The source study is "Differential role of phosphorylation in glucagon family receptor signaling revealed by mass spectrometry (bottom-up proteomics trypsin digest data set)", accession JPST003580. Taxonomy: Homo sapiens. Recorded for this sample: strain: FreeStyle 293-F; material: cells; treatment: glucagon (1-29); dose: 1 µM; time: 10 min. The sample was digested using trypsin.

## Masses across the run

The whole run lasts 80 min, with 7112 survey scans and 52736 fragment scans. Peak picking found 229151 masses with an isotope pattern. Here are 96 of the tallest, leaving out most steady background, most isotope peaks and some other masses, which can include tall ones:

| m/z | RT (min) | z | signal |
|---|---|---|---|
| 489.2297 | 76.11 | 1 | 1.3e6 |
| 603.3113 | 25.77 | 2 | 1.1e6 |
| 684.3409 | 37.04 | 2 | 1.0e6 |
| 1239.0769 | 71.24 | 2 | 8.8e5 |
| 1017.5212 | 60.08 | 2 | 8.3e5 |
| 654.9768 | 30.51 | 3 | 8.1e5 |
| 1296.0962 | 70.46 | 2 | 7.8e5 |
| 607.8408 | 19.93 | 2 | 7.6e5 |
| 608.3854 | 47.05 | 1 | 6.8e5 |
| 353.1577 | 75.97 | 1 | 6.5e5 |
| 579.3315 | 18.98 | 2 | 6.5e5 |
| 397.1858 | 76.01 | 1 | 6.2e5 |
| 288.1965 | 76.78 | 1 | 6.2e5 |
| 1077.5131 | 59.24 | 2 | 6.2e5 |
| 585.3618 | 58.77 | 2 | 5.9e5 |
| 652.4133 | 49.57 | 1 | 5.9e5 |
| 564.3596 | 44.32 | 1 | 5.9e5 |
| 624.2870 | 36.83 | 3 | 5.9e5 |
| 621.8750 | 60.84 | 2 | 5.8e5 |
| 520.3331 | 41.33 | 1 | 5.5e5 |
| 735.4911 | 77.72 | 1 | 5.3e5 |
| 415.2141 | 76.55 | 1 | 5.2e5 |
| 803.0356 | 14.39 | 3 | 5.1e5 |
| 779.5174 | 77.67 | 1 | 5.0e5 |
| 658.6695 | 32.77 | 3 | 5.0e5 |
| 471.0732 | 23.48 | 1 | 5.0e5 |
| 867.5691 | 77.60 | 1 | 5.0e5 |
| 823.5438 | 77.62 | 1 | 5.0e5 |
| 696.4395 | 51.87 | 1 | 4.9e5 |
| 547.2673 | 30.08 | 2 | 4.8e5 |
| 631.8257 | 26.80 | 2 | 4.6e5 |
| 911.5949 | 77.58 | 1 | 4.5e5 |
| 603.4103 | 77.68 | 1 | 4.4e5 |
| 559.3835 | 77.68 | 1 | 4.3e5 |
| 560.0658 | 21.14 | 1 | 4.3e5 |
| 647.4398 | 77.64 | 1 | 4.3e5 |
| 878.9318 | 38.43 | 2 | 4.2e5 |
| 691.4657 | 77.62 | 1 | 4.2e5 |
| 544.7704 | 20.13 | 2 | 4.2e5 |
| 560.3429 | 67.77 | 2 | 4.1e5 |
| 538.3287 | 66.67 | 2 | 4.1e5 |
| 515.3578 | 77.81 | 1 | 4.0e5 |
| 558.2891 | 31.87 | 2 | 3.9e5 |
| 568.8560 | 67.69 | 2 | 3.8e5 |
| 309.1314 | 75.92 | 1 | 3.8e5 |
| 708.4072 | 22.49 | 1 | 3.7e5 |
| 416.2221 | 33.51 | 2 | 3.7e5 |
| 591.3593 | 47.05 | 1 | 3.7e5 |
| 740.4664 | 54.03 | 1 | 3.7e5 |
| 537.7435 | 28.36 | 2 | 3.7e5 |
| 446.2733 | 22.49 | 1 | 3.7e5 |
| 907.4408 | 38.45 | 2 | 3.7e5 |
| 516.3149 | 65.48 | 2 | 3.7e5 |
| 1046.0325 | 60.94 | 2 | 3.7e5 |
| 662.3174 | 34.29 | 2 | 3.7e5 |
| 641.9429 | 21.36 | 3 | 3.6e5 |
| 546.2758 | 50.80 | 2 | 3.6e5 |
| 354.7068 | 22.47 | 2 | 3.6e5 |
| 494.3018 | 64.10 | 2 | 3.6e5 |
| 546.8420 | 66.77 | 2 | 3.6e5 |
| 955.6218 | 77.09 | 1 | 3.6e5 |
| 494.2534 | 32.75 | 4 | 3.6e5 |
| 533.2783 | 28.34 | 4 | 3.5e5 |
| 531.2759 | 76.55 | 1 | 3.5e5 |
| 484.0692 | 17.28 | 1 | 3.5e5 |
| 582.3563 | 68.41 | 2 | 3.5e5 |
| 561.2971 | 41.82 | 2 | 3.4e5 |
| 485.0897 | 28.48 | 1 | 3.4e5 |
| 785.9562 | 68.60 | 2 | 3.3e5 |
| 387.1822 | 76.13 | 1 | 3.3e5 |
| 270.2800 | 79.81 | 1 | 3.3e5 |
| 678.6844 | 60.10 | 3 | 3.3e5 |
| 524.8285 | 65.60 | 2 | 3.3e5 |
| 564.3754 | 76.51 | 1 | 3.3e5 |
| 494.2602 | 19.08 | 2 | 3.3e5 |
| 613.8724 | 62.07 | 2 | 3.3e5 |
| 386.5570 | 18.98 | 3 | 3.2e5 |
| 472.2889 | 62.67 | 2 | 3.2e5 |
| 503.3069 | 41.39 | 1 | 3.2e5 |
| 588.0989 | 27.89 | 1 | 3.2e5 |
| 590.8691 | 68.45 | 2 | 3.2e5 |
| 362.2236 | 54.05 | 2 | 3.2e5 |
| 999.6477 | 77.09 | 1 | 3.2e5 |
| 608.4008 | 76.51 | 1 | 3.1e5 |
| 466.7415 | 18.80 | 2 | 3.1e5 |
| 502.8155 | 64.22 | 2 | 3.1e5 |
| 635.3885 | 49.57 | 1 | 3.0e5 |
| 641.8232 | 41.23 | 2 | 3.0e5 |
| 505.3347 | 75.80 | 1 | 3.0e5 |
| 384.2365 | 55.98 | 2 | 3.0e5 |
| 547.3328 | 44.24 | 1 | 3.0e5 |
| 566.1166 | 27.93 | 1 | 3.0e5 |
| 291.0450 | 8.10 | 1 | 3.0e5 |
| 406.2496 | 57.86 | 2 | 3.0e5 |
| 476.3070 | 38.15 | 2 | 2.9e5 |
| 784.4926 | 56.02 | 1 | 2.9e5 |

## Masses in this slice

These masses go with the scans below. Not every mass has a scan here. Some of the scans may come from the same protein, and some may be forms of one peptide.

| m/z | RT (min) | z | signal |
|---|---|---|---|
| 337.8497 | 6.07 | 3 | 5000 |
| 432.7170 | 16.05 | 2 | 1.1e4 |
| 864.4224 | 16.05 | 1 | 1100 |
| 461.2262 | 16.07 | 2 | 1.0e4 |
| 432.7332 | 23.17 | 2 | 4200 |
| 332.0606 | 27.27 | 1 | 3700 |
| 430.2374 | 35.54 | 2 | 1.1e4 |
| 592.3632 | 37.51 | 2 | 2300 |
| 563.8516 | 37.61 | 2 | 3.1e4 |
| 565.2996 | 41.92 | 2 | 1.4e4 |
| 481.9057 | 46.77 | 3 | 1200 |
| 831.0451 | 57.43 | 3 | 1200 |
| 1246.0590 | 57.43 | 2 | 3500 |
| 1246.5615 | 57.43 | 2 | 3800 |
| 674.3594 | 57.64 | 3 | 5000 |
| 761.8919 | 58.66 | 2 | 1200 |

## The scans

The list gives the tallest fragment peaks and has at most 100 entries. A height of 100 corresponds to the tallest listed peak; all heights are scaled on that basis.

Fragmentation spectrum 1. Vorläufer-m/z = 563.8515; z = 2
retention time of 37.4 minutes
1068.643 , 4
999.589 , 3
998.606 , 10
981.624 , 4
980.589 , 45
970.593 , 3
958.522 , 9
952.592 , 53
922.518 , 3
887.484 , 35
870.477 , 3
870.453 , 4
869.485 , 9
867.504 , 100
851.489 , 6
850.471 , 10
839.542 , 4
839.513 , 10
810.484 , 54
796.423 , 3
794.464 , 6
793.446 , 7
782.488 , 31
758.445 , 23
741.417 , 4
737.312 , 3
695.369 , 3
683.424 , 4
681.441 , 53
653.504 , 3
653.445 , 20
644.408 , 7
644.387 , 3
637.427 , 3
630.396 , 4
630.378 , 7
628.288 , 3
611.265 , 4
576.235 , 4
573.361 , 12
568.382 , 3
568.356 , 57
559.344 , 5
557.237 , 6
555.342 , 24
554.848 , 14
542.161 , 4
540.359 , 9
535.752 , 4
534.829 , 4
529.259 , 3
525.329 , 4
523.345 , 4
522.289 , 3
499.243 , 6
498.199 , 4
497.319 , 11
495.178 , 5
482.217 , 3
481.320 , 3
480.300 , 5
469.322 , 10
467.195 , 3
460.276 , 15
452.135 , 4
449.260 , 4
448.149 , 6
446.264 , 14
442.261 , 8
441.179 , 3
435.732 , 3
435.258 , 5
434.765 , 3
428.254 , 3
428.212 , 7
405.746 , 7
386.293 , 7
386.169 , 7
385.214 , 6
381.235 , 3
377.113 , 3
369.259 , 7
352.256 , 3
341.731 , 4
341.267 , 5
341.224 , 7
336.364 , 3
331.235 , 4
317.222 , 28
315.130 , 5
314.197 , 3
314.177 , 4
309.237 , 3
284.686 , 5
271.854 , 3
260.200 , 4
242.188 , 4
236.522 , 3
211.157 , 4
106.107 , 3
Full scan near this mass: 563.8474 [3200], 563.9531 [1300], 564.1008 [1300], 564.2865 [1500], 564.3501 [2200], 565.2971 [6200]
Best candidate: RVLQALEGLK (0.99)
Source protein: Small ribosomal subunit protein eS19 (RPS19, P39019)
Ion assignments:
242.188: y2-H2O
260.200: y2
284.686: b5++
317.222: y3
341.224: b6++
341.267: a3
369.259: b3
405.746: b7++
428.254: y4-H2O
446.264: y4
469.322: a4
480.300: b4-NH3
497.319: b4
540.359: a5
554.848: precursor-H2O++
555.342: precursor-NH3++
559.344: y5
568.356: b5
630.378: y6
653.445: a6
681.441: b6
741.417: y7-NH3
758.445: y7
782.488: a7
810.484: b7
839.513: a8
850.471: b8-NH3
867.504: b8
952.592: y9-H2O
970.593: y9
980.589: b9

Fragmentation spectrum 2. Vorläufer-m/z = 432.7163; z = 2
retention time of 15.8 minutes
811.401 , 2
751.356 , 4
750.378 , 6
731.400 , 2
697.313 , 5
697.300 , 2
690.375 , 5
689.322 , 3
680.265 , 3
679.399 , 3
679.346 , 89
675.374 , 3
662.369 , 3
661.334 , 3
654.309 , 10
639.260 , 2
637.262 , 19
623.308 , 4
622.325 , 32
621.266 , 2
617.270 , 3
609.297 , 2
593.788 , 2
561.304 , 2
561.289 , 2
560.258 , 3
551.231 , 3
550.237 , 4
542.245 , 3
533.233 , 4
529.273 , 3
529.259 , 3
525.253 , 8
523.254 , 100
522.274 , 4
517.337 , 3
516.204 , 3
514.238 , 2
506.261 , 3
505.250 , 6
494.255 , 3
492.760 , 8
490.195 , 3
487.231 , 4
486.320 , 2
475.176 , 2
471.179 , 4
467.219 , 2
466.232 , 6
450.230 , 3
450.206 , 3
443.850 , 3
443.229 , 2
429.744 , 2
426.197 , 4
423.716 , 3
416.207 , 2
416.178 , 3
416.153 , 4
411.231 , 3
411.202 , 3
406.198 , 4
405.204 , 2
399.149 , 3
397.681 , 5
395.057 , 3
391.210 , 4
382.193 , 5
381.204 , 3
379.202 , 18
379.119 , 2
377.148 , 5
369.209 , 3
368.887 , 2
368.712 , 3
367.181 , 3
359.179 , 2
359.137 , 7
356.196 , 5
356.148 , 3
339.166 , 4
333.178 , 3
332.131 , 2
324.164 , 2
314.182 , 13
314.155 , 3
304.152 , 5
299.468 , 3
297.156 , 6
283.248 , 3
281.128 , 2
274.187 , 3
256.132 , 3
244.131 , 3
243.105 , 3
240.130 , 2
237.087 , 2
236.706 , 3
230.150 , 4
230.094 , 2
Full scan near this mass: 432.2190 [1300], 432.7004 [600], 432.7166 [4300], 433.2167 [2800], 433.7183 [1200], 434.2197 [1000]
Best candidate: GGAGVGSMTK (0.99)
Source protein: Small ribosomal subunit protein eS19 (RPS19, P39019)
Ion assignments:
230.150: y2-H2O
243.105: b4
324.164: b5-H2O
367.181: y8-NH3++
377.148: int GSMT
379.202: y3
423.716: precursor-H2O++
466.232: y4
505.250: y5-H2O
523.254: y5
617.270: b8
622.325: y6
661.334: y7-H2O
679.346: y7
750.378: y8

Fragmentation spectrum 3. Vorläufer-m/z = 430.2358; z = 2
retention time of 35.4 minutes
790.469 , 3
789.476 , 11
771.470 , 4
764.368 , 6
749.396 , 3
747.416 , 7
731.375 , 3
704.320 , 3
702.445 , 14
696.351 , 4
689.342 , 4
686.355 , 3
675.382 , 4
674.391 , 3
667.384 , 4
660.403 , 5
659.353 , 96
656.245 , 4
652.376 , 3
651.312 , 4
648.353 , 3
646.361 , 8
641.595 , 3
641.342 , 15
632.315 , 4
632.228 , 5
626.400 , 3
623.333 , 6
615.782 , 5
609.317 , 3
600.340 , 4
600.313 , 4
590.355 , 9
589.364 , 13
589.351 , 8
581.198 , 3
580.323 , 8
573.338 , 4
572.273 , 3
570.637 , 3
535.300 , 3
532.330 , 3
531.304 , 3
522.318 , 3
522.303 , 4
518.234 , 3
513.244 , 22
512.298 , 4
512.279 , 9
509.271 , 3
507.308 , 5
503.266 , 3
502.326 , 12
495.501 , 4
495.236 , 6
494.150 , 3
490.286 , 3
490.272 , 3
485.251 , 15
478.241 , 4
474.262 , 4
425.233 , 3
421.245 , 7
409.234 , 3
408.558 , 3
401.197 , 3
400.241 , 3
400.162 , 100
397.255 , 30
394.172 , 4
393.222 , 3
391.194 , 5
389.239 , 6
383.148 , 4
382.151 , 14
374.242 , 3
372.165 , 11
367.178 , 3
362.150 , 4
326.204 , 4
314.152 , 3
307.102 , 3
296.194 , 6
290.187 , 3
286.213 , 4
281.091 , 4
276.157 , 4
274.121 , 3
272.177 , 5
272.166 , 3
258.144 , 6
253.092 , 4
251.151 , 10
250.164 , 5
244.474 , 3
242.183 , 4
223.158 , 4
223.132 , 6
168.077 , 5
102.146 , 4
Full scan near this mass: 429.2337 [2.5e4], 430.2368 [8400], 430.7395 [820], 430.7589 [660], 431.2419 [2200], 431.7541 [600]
Best candidate: SLGQE[Carbamidomethyl]LR (0.70)
Source protein: Serine/threonine-protein kinase SMG1 (SMG1, Q96Q15) (or a close relative), if the peptide is right
Ion assignments:
258.144: b3
474.262: y3
572.273: b5
641.342: y5-H2O
659.353: y5

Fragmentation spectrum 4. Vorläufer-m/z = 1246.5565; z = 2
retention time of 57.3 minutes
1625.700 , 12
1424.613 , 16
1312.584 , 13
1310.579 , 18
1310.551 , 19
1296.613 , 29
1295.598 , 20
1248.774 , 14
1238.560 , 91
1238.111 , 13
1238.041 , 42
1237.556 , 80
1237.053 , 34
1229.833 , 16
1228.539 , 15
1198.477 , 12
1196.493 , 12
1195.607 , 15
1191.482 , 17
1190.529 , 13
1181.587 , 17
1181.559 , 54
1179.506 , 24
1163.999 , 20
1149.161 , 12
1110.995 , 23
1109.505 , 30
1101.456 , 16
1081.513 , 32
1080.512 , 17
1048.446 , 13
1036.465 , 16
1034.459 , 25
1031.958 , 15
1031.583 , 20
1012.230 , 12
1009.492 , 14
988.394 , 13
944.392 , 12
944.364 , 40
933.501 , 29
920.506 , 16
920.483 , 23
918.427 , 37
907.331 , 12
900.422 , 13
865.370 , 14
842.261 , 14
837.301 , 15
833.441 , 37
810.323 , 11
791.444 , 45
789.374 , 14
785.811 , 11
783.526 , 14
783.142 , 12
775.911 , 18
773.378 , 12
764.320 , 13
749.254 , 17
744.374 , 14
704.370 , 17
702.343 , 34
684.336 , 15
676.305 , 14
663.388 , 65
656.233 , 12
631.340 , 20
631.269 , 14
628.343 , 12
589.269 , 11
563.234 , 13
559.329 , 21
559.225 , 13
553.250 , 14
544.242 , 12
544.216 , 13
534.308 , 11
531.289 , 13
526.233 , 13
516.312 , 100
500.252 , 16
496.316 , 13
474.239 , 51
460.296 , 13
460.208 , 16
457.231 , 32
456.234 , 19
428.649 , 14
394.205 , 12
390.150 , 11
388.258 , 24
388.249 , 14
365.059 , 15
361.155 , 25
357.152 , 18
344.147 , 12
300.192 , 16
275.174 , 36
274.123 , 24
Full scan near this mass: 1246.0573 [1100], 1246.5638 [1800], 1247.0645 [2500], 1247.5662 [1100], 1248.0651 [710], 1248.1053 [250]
Best candidate: LC[Carbamidomethyl]SLLDSEDYNTC[Carbamidomethyl]EGAFGALQK picked at isotope +1 (0.80) / LC[Carbamidomethyl]SLLDSEDYN[Deamidated]TC[Carbamidomethyl]EGAFGALQK (0.05)
Source protein: Transportin-1 (TNPO1, Q92973)
Ion assignments (best match):
274.123: b2
275.174: y2
361.155: b3
388.258: y3
456.234: b4-H2O
474.239: b4
516.312: y5
663.388: y6
684.336: b6-H2O
702.343: b6
789.374: b7
791.444: y8
900.422: b8-H2O
918.427: b8
920.483: y9
944.392: y17-NH3++
1080.512: y10
1081.513: y10 iso1
1109.505: y20++
1181.559: y11
1196.493: b10
1237.053: precursor-H2O++
1237.556: precursor-NH3++
1295.598: y12
1310.551: b11

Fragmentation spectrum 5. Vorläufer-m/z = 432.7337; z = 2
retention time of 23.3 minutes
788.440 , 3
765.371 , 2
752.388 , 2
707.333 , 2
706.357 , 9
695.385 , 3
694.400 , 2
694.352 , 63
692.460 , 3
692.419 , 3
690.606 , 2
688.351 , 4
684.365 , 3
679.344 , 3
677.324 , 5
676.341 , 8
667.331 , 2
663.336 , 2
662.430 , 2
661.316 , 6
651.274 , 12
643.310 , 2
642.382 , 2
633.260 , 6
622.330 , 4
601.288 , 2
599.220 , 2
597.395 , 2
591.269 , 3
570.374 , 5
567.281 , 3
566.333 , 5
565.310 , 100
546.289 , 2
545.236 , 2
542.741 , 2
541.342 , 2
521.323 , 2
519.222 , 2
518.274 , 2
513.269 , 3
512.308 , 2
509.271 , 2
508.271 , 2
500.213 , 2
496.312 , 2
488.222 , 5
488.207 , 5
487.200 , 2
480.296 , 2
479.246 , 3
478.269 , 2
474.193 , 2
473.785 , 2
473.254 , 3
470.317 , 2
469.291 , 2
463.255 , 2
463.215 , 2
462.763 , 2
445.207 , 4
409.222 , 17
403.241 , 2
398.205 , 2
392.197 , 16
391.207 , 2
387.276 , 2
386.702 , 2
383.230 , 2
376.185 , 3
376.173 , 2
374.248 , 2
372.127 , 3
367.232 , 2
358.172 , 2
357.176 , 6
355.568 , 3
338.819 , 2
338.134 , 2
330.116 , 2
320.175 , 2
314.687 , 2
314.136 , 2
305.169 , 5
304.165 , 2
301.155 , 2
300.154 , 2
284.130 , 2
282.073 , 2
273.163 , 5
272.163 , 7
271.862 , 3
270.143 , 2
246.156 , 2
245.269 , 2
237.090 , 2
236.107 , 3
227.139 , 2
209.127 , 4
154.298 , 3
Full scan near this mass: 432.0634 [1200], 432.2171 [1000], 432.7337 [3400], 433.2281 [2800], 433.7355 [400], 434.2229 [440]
Best candidate: none found

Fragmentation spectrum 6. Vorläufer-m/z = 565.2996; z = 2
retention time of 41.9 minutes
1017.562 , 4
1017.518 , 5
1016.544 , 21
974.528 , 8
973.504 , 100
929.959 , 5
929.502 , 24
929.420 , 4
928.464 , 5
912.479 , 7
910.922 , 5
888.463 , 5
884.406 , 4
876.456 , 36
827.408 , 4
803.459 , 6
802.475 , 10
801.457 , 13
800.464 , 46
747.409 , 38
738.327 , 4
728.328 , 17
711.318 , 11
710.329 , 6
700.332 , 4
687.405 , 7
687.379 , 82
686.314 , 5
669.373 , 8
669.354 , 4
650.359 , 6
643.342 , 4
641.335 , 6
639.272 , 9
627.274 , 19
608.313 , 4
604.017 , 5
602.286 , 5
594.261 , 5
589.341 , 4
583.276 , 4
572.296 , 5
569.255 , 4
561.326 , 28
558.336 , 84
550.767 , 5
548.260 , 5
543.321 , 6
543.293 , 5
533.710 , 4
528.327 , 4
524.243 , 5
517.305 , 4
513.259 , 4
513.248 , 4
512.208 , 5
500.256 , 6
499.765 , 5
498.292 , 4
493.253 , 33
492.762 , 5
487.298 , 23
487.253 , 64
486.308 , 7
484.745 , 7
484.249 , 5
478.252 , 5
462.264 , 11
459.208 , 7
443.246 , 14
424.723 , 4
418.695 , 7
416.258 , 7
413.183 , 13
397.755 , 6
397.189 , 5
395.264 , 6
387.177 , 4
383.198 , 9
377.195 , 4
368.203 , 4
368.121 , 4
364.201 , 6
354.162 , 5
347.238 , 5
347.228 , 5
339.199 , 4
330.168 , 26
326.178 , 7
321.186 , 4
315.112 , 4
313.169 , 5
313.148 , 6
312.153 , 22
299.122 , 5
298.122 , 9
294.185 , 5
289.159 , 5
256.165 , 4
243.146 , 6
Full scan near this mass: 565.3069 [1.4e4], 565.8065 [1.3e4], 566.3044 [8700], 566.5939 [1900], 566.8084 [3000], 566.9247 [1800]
Best candidate: [Carbamidomethyl]-VPEWVDTVK (0.90)
Source protein: Small ribosomal subunit protein eS19 (RPS19, P39019)
Ion assignments:
347.228: y3
383.198: b3
413.183: int PEW
462.264: y4
478.252: y8-H2O++
487.253: y8++
543.321: y5-H2O
561.326: y5
728.328: int PEWVDT
747.409: y6
876.456: y7
884.406: b7
973.504: y8

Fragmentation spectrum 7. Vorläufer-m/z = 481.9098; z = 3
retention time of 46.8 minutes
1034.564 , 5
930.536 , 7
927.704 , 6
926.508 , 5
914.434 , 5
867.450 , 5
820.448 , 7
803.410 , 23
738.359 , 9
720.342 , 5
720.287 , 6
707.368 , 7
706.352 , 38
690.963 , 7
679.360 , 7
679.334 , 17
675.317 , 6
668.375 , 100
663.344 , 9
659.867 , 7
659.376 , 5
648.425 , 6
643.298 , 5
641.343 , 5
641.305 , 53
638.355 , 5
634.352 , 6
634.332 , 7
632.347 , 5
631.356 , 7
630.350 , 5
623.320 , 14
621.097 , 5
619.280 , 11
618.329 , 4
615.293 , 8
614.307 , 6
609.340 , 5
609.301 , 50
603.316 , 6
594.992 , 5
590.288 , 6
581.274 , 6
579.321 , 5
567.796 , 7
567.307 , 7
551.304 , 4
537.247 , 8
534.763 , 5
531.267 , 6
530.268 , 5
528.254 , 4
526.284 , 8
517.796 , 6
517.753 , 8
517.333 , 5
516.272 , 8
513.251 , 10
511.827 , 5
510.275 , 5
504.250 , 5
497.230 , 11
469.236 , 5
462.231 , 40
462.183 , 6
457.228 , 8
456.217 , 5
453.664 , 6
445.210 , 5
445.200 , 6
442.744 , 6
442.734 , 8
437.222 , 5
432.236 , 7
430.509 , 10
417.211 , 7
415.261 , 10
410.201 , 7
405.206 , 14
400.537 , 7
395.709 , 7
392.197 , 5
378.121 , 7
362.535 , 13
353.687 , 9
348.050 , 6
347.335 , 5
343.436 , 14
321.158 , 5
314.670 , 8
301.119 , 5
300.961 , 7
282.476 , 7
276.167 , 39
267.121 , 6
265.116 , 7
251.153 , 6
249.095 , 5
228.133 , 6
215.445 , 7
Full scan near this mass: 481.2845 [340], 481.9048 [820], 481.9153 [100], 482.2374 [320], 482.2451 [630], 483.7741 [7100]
Best candidate: DFLHQPPFGETR (0.99)
Source protein: Transmembrane protein 161A (TMEM161A, Q9NX61)
Ion assignments:
276.167: y2
321.158: b5++
405.206: y3
445.200: y4-NH3
457.228: y8-H2O++
462.231: y4
513.251: b4
534.763: y9++
609.301: y5
641.305: b5
706.352: y6
720.342: b6-H2O
738.359: b6
803.410: y7
914.434: y8-NH3

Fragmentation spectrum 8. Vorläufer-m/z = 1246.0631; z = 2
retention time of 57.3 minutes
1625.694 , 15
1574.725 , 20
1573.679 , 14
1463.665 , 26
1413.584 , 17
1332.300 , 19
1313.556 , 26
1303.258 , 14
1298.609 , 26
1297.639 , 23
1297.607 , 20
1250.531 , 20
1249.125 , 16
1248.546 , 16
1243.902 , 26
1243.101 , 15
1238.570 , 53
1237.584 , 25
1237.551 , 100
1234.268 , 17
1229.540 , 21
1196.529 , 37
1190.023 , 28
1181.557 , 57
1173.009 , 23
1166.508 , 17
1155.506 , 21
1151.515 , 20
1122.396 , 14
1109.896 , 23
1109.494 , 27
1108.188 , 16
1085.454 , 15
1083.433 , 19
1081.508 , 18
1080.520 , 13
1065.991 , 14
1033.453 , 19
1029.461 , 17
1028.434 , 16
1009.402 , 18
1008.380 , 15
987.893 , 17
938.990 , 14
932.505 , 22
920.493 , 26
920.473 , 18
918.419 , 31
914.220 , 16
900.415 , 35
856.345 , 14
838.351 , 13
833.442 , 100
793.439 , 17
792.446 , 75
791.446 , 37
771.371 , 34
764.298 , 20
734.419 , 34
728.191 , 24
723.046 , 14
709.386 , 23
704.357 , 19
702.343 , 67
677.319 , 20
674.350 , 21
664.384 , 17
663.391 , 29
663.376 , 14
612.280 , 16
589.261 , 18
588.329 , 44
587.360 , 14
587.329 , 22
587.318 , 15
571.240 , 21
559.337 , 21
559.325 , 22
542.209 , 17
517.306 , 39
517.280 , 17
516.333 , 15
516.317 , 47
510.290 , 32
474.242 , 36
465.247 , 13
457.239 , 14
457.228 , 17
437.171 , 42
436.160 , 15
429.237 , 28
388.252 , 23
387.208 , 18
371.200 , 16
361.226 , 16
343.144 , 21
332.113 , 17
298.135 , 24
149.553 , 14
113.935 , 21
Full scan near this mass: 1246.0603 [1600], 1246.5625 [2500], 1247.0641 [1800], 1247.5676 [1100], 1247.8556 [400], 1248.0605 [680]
Best candidate: LC[Carbamidomethyl]SLLDSEDYNTC[Carbamidomethyl]EGAFGALQK (0.99)
Source protein: Transportin-1 (TNPO1, Q92973)
Ion assignments:
343.144: b3-H2O
388.252: y3
429.237: int SLLD
474.242: b4
516.317: y5
559.325: a5
587.318: b5
663.376: y6
674.350: a6
702.343: b6
734.419: y7
771.371: b7-H2O
791.446: y8
900.415: b8-H2O
918.419: b8
920.493: y9
1033.453: b9
1065.991: y19++
1080.520: y10
1109.494: y20++
1181.557: y11
1196.529: b10
1237.551: precursor-NH3++
1573.679: y14

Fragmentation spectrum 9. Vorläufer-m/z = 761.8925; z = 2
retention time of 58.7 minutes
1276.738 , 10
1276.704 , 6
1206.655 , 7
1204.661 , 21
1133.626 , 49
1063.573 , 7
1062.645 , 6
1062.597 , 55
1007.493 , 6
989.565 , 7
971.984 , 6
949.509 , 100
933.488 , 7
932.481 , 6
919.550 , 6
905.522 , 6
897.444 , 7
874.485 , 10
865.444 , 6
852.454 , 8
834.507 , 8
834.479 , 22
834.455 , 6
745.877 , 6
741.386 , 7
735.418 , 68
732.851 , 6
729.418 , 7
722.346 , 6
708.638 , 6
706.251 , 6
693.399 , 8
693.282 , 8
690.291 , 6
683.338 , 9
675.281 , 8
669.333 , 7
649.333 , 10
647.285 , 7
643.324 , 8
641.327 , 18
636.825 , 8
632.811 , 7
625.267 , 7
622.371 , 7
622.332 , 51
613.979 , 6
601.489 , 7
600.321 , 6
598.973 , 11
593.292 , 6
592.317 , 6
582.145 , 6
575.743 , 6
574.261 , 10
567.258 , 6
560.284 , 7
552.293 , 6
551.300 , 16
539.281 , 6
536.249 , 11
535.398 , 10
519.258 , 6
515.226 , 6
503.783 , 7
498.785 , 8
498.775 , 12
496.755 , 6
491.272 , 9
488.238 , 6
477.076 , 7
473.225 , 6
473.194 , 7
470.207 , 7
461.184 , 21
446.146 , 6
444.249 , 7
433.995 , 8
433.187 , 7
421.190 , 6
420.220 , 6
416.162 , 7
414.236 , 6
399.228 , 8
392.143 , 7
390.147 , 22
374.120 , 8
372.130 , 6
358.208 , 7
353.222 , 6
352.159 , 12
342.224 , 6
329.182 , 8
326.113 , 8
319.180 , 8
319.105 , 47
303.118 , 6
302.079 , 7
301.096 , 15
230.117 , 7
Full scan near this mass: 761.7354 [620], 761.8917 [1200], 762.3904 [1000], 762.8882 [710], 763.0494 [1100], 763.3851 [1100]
Best candidate: C[Carbamidomethyl]SAAALDVLANVYR (0.99)
Source protein: Transportin-1 (TNPO1, Q92973)
Ion assignments:
301.096: b3-H2O
319.105: b3
372.130: b4-H2O
390.147: b4
420.220: y3-NH3
433.187: a5
461.184: b5
551.300: y4
574.261: b6
622.332: y5
735.418: y6
834.479: y7
932.481: y8-NH3
949.509: y8
1062.597: y9
1133.626: y10
1204.661: y11

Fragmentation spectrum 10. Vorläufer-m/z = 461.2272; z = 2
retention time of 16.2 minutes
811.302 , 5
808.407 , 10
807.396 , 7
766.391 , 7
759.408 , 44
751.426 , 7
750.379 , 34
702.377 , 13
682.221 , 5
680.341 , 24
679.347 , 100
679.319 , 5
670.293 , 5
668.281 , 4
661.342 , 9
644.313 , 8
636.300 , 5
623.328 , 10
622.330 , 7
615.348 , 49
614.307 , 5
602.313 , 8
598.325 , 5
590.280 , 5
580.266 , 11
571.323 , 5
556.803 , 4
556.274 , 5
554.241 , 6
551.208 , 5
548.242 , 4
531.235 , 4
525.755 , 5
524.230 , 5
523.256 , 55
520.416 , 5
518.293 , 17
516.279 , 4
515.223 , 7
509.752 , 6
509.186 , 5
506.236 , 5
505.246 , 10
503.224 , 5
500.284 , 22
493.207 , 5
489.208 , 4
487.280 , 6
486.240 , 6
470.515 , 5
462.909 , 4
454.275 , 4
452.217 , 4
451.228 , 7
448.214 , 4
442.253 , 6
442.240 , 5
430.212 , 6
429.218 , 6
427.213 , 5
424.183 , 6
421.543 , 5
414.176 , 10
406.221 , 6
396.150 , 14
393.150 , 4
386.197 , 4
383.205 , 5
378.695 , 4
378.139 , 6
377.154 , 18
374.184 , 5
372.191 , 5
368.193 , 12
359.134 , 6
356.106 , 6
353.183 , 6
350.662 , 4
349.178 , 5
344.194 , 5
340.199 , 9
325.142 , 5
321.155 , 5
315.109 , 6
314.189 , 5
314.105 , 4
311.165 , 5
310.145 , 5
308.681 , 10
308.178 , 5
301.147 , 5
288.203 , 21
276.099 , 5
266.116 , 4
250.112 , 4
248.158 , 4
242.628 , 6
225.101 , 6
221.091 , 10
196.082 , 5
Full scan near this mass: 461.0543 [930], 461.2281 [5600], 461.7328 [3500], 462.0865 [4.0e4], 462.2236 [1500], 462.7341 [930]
Compared with scan 2, the neutral mass is about 57.02 Da heavier. Recurring here: scan 2's y5, y6, y7 and y8.
Best candidate: [Carbamidomethyl]-GGAGVGSMTK (0.60)
Source protein: Small ribosomal subunit protein eS19 (RPS19, P39019), if the peptide is right
Ion assignments:
225.101: b3-H2O
248.158: y2
276.099: int GSM
448.214: y4-H2O
452.217: precursor-H2O++
505.246: y5-H2O
506.236: y5-NH3
523.256: y5
622.330: y6
661.342: y7-H2O
679.347: y7
750.379: y8
807.396: y9

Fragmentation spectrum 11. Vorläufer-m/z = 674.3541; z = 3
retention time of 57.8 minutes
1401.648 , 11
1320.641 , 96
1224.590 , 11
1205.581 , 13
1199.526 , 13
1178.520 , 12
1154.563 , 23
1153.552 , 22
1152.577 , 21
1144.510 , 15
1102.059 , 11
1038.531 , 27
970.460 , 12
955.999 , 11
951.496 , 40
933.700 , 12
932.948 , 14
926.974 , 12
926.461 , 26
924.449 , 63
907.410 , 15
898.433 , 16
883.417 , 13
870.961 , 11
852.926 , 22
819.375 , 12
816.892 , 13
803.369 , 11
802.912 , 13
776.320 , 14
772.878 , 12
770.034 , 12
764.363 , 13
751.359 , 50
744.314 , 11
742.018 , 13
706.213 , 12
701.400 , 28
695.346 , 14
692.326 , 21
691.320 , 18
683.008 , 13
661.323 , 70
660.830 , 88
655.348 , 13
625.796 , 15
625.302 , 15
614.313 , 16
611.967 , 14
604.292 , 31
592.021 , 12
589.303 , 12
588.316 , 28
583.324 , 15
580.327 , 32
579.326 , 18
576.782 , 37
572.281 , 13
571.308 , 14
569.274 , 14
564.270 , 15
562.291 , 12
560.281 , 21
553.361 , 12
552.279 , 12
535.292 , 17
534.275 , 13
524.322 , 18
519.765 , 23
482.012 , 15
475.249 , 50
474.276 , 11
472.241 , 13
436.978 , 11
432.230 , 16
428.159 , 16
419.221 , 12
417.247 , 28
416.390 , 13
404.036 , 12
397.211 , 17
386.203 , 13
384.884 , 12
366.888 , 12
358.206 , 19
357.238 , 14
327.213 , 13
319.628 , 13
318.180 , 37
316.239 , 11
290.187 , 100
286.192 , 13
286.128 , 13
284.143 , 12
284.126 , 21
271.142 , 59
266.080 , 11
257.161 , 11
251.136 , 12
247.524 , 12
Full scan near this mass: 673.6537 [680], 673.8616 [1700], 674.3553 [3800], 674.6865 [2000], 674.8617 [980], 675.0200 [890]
Best candidate: [Carbamidomethyl]-LFVGNLPADITEDEFKR (0.70)
Source protein: Splicing factor, proline- and glutamine-rich (SFPQ, P23246), if the peptide is right
Ion assignments:
271.142: int VGN
284.126: int PAD
286.192: y2-NH3
290.187: a2
318.180: b2
397.211: int LPAD
417.247: b3
474.276: b4
562.291: y4-NH3
576.782: y9++
579.326: y4
588.316: b5
660.830: y11++
701.400: b6
802.912: y14++
907.410: y7-NH3
924.449: y7
1205.581: y10-H2O
1320.641: y11

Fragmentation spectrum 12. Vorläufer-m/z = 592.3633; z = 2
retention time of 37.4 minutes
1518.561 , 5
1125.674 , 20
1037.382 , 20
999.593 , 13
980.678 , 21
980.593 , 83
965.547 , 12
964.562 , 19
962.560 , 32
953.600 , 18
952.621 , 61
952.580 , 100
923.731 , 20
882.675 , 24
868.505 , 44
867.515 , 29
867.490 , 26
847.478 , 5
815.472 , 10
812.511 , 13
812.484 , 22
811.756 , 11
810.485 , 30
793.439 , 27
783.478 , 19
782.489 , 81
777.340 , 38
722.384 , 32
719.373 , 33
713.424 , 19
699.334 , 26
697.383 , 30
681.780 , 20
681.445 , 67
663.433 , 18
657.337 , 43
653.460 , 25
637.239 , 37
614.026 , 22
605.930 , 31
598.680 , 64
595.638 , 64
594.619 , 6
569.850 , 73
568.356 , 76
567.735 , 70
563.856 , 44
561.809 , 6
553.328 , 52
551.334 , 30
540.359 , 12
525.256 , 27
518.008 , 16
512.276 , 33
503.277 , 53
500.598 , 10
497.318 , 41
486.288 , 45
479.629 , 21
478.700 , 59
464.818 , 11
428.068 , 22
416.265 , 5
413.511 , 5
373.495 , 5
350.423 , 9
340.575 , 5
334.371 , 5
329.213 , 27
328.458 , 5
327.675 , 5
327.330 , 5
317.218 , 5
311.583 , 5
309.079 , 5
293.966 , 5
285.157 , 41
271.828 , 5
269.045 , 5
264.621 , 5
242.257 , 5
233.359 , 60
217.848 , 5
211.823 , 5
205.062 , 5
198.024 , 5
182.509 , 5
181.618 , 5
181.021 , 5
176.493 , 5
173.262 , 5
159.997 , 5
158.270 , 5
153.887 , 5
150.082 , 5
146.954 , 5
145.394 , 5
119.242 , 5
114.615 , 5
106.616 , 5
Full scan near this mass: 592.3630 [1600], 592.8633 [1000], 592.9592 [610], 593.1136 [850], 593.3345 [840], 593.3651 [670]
Best candidate: none found

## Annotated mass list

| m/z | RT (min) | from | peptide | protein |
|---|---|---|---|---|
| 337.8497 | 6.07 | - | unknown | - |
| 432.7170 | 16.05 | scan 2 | GGAGVGSMTK | RPS19 |
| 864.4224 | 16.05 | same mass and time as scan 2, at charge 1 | GGAGVGSMTK | RPS19 |
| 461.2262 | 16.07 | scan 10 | [Carbamidomethyl]-GGAGVGSMTK (uncertain) | RPS19, if the peptide is right |
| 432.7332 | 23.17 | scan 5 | unknown | - |
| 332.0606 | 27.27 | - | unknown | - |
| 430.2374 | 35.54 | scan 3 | SLGQE[Carbamidomethyl]LR (uncertain) | SMG1 (or a close relative), if the peptide is right |
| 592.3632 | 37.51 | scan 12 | unknown | - |
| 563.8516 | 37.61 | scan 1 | RVLQALEGLK | RPS19 |
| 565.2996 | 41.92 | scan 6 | [Carbamidomethyl]-VPEWVDTVK | RPS19 |
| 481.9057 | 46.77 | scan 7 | DFLHQPPFGETR | TMEM161A |
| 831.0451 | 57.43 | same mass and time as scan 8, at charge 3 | LC[Carbamidomethyl]SLLDSEDYNTC[Carbamidomethyl]EGAFGALQK | TNPO1 |
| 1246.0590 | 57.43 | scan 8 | LC[Carbamidomethyl]SLLDSEDYNTC[Carbamidomethyl]EGAFGALQK | TNPO1 |
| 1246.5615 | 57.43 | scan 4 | LC[Carbamidomethyl]SLLDSEDYNTC[Carbamidomethyl]EGAFGALQK picked at isotope +1 (uncertain) | TNPO1 |
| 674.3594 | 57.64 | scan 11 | [Carbamidomethyl]-LFVGNLPADITEDEFKR (uncertain) | SFPQ, if the peptide is right |
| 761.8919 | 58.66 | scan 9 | C[Carbamidomethyl]SAAALDVLANVYR | TNPO1 |

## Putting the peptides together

- Scans 1, 2 and 6: 3 peptides of Small ribosomal subunit protein eS19 (RPS19, P39019). These scans cover residues 30-38, 68-77 and 102-111 of its 145 residues. Scan 10 may belong here too.
- Scans 4, 8 and 9: 2 peptides of Transportin-1 (TNPO1, Q92973). These scans cover residues 141-162 and 386-399 of its 898 residues.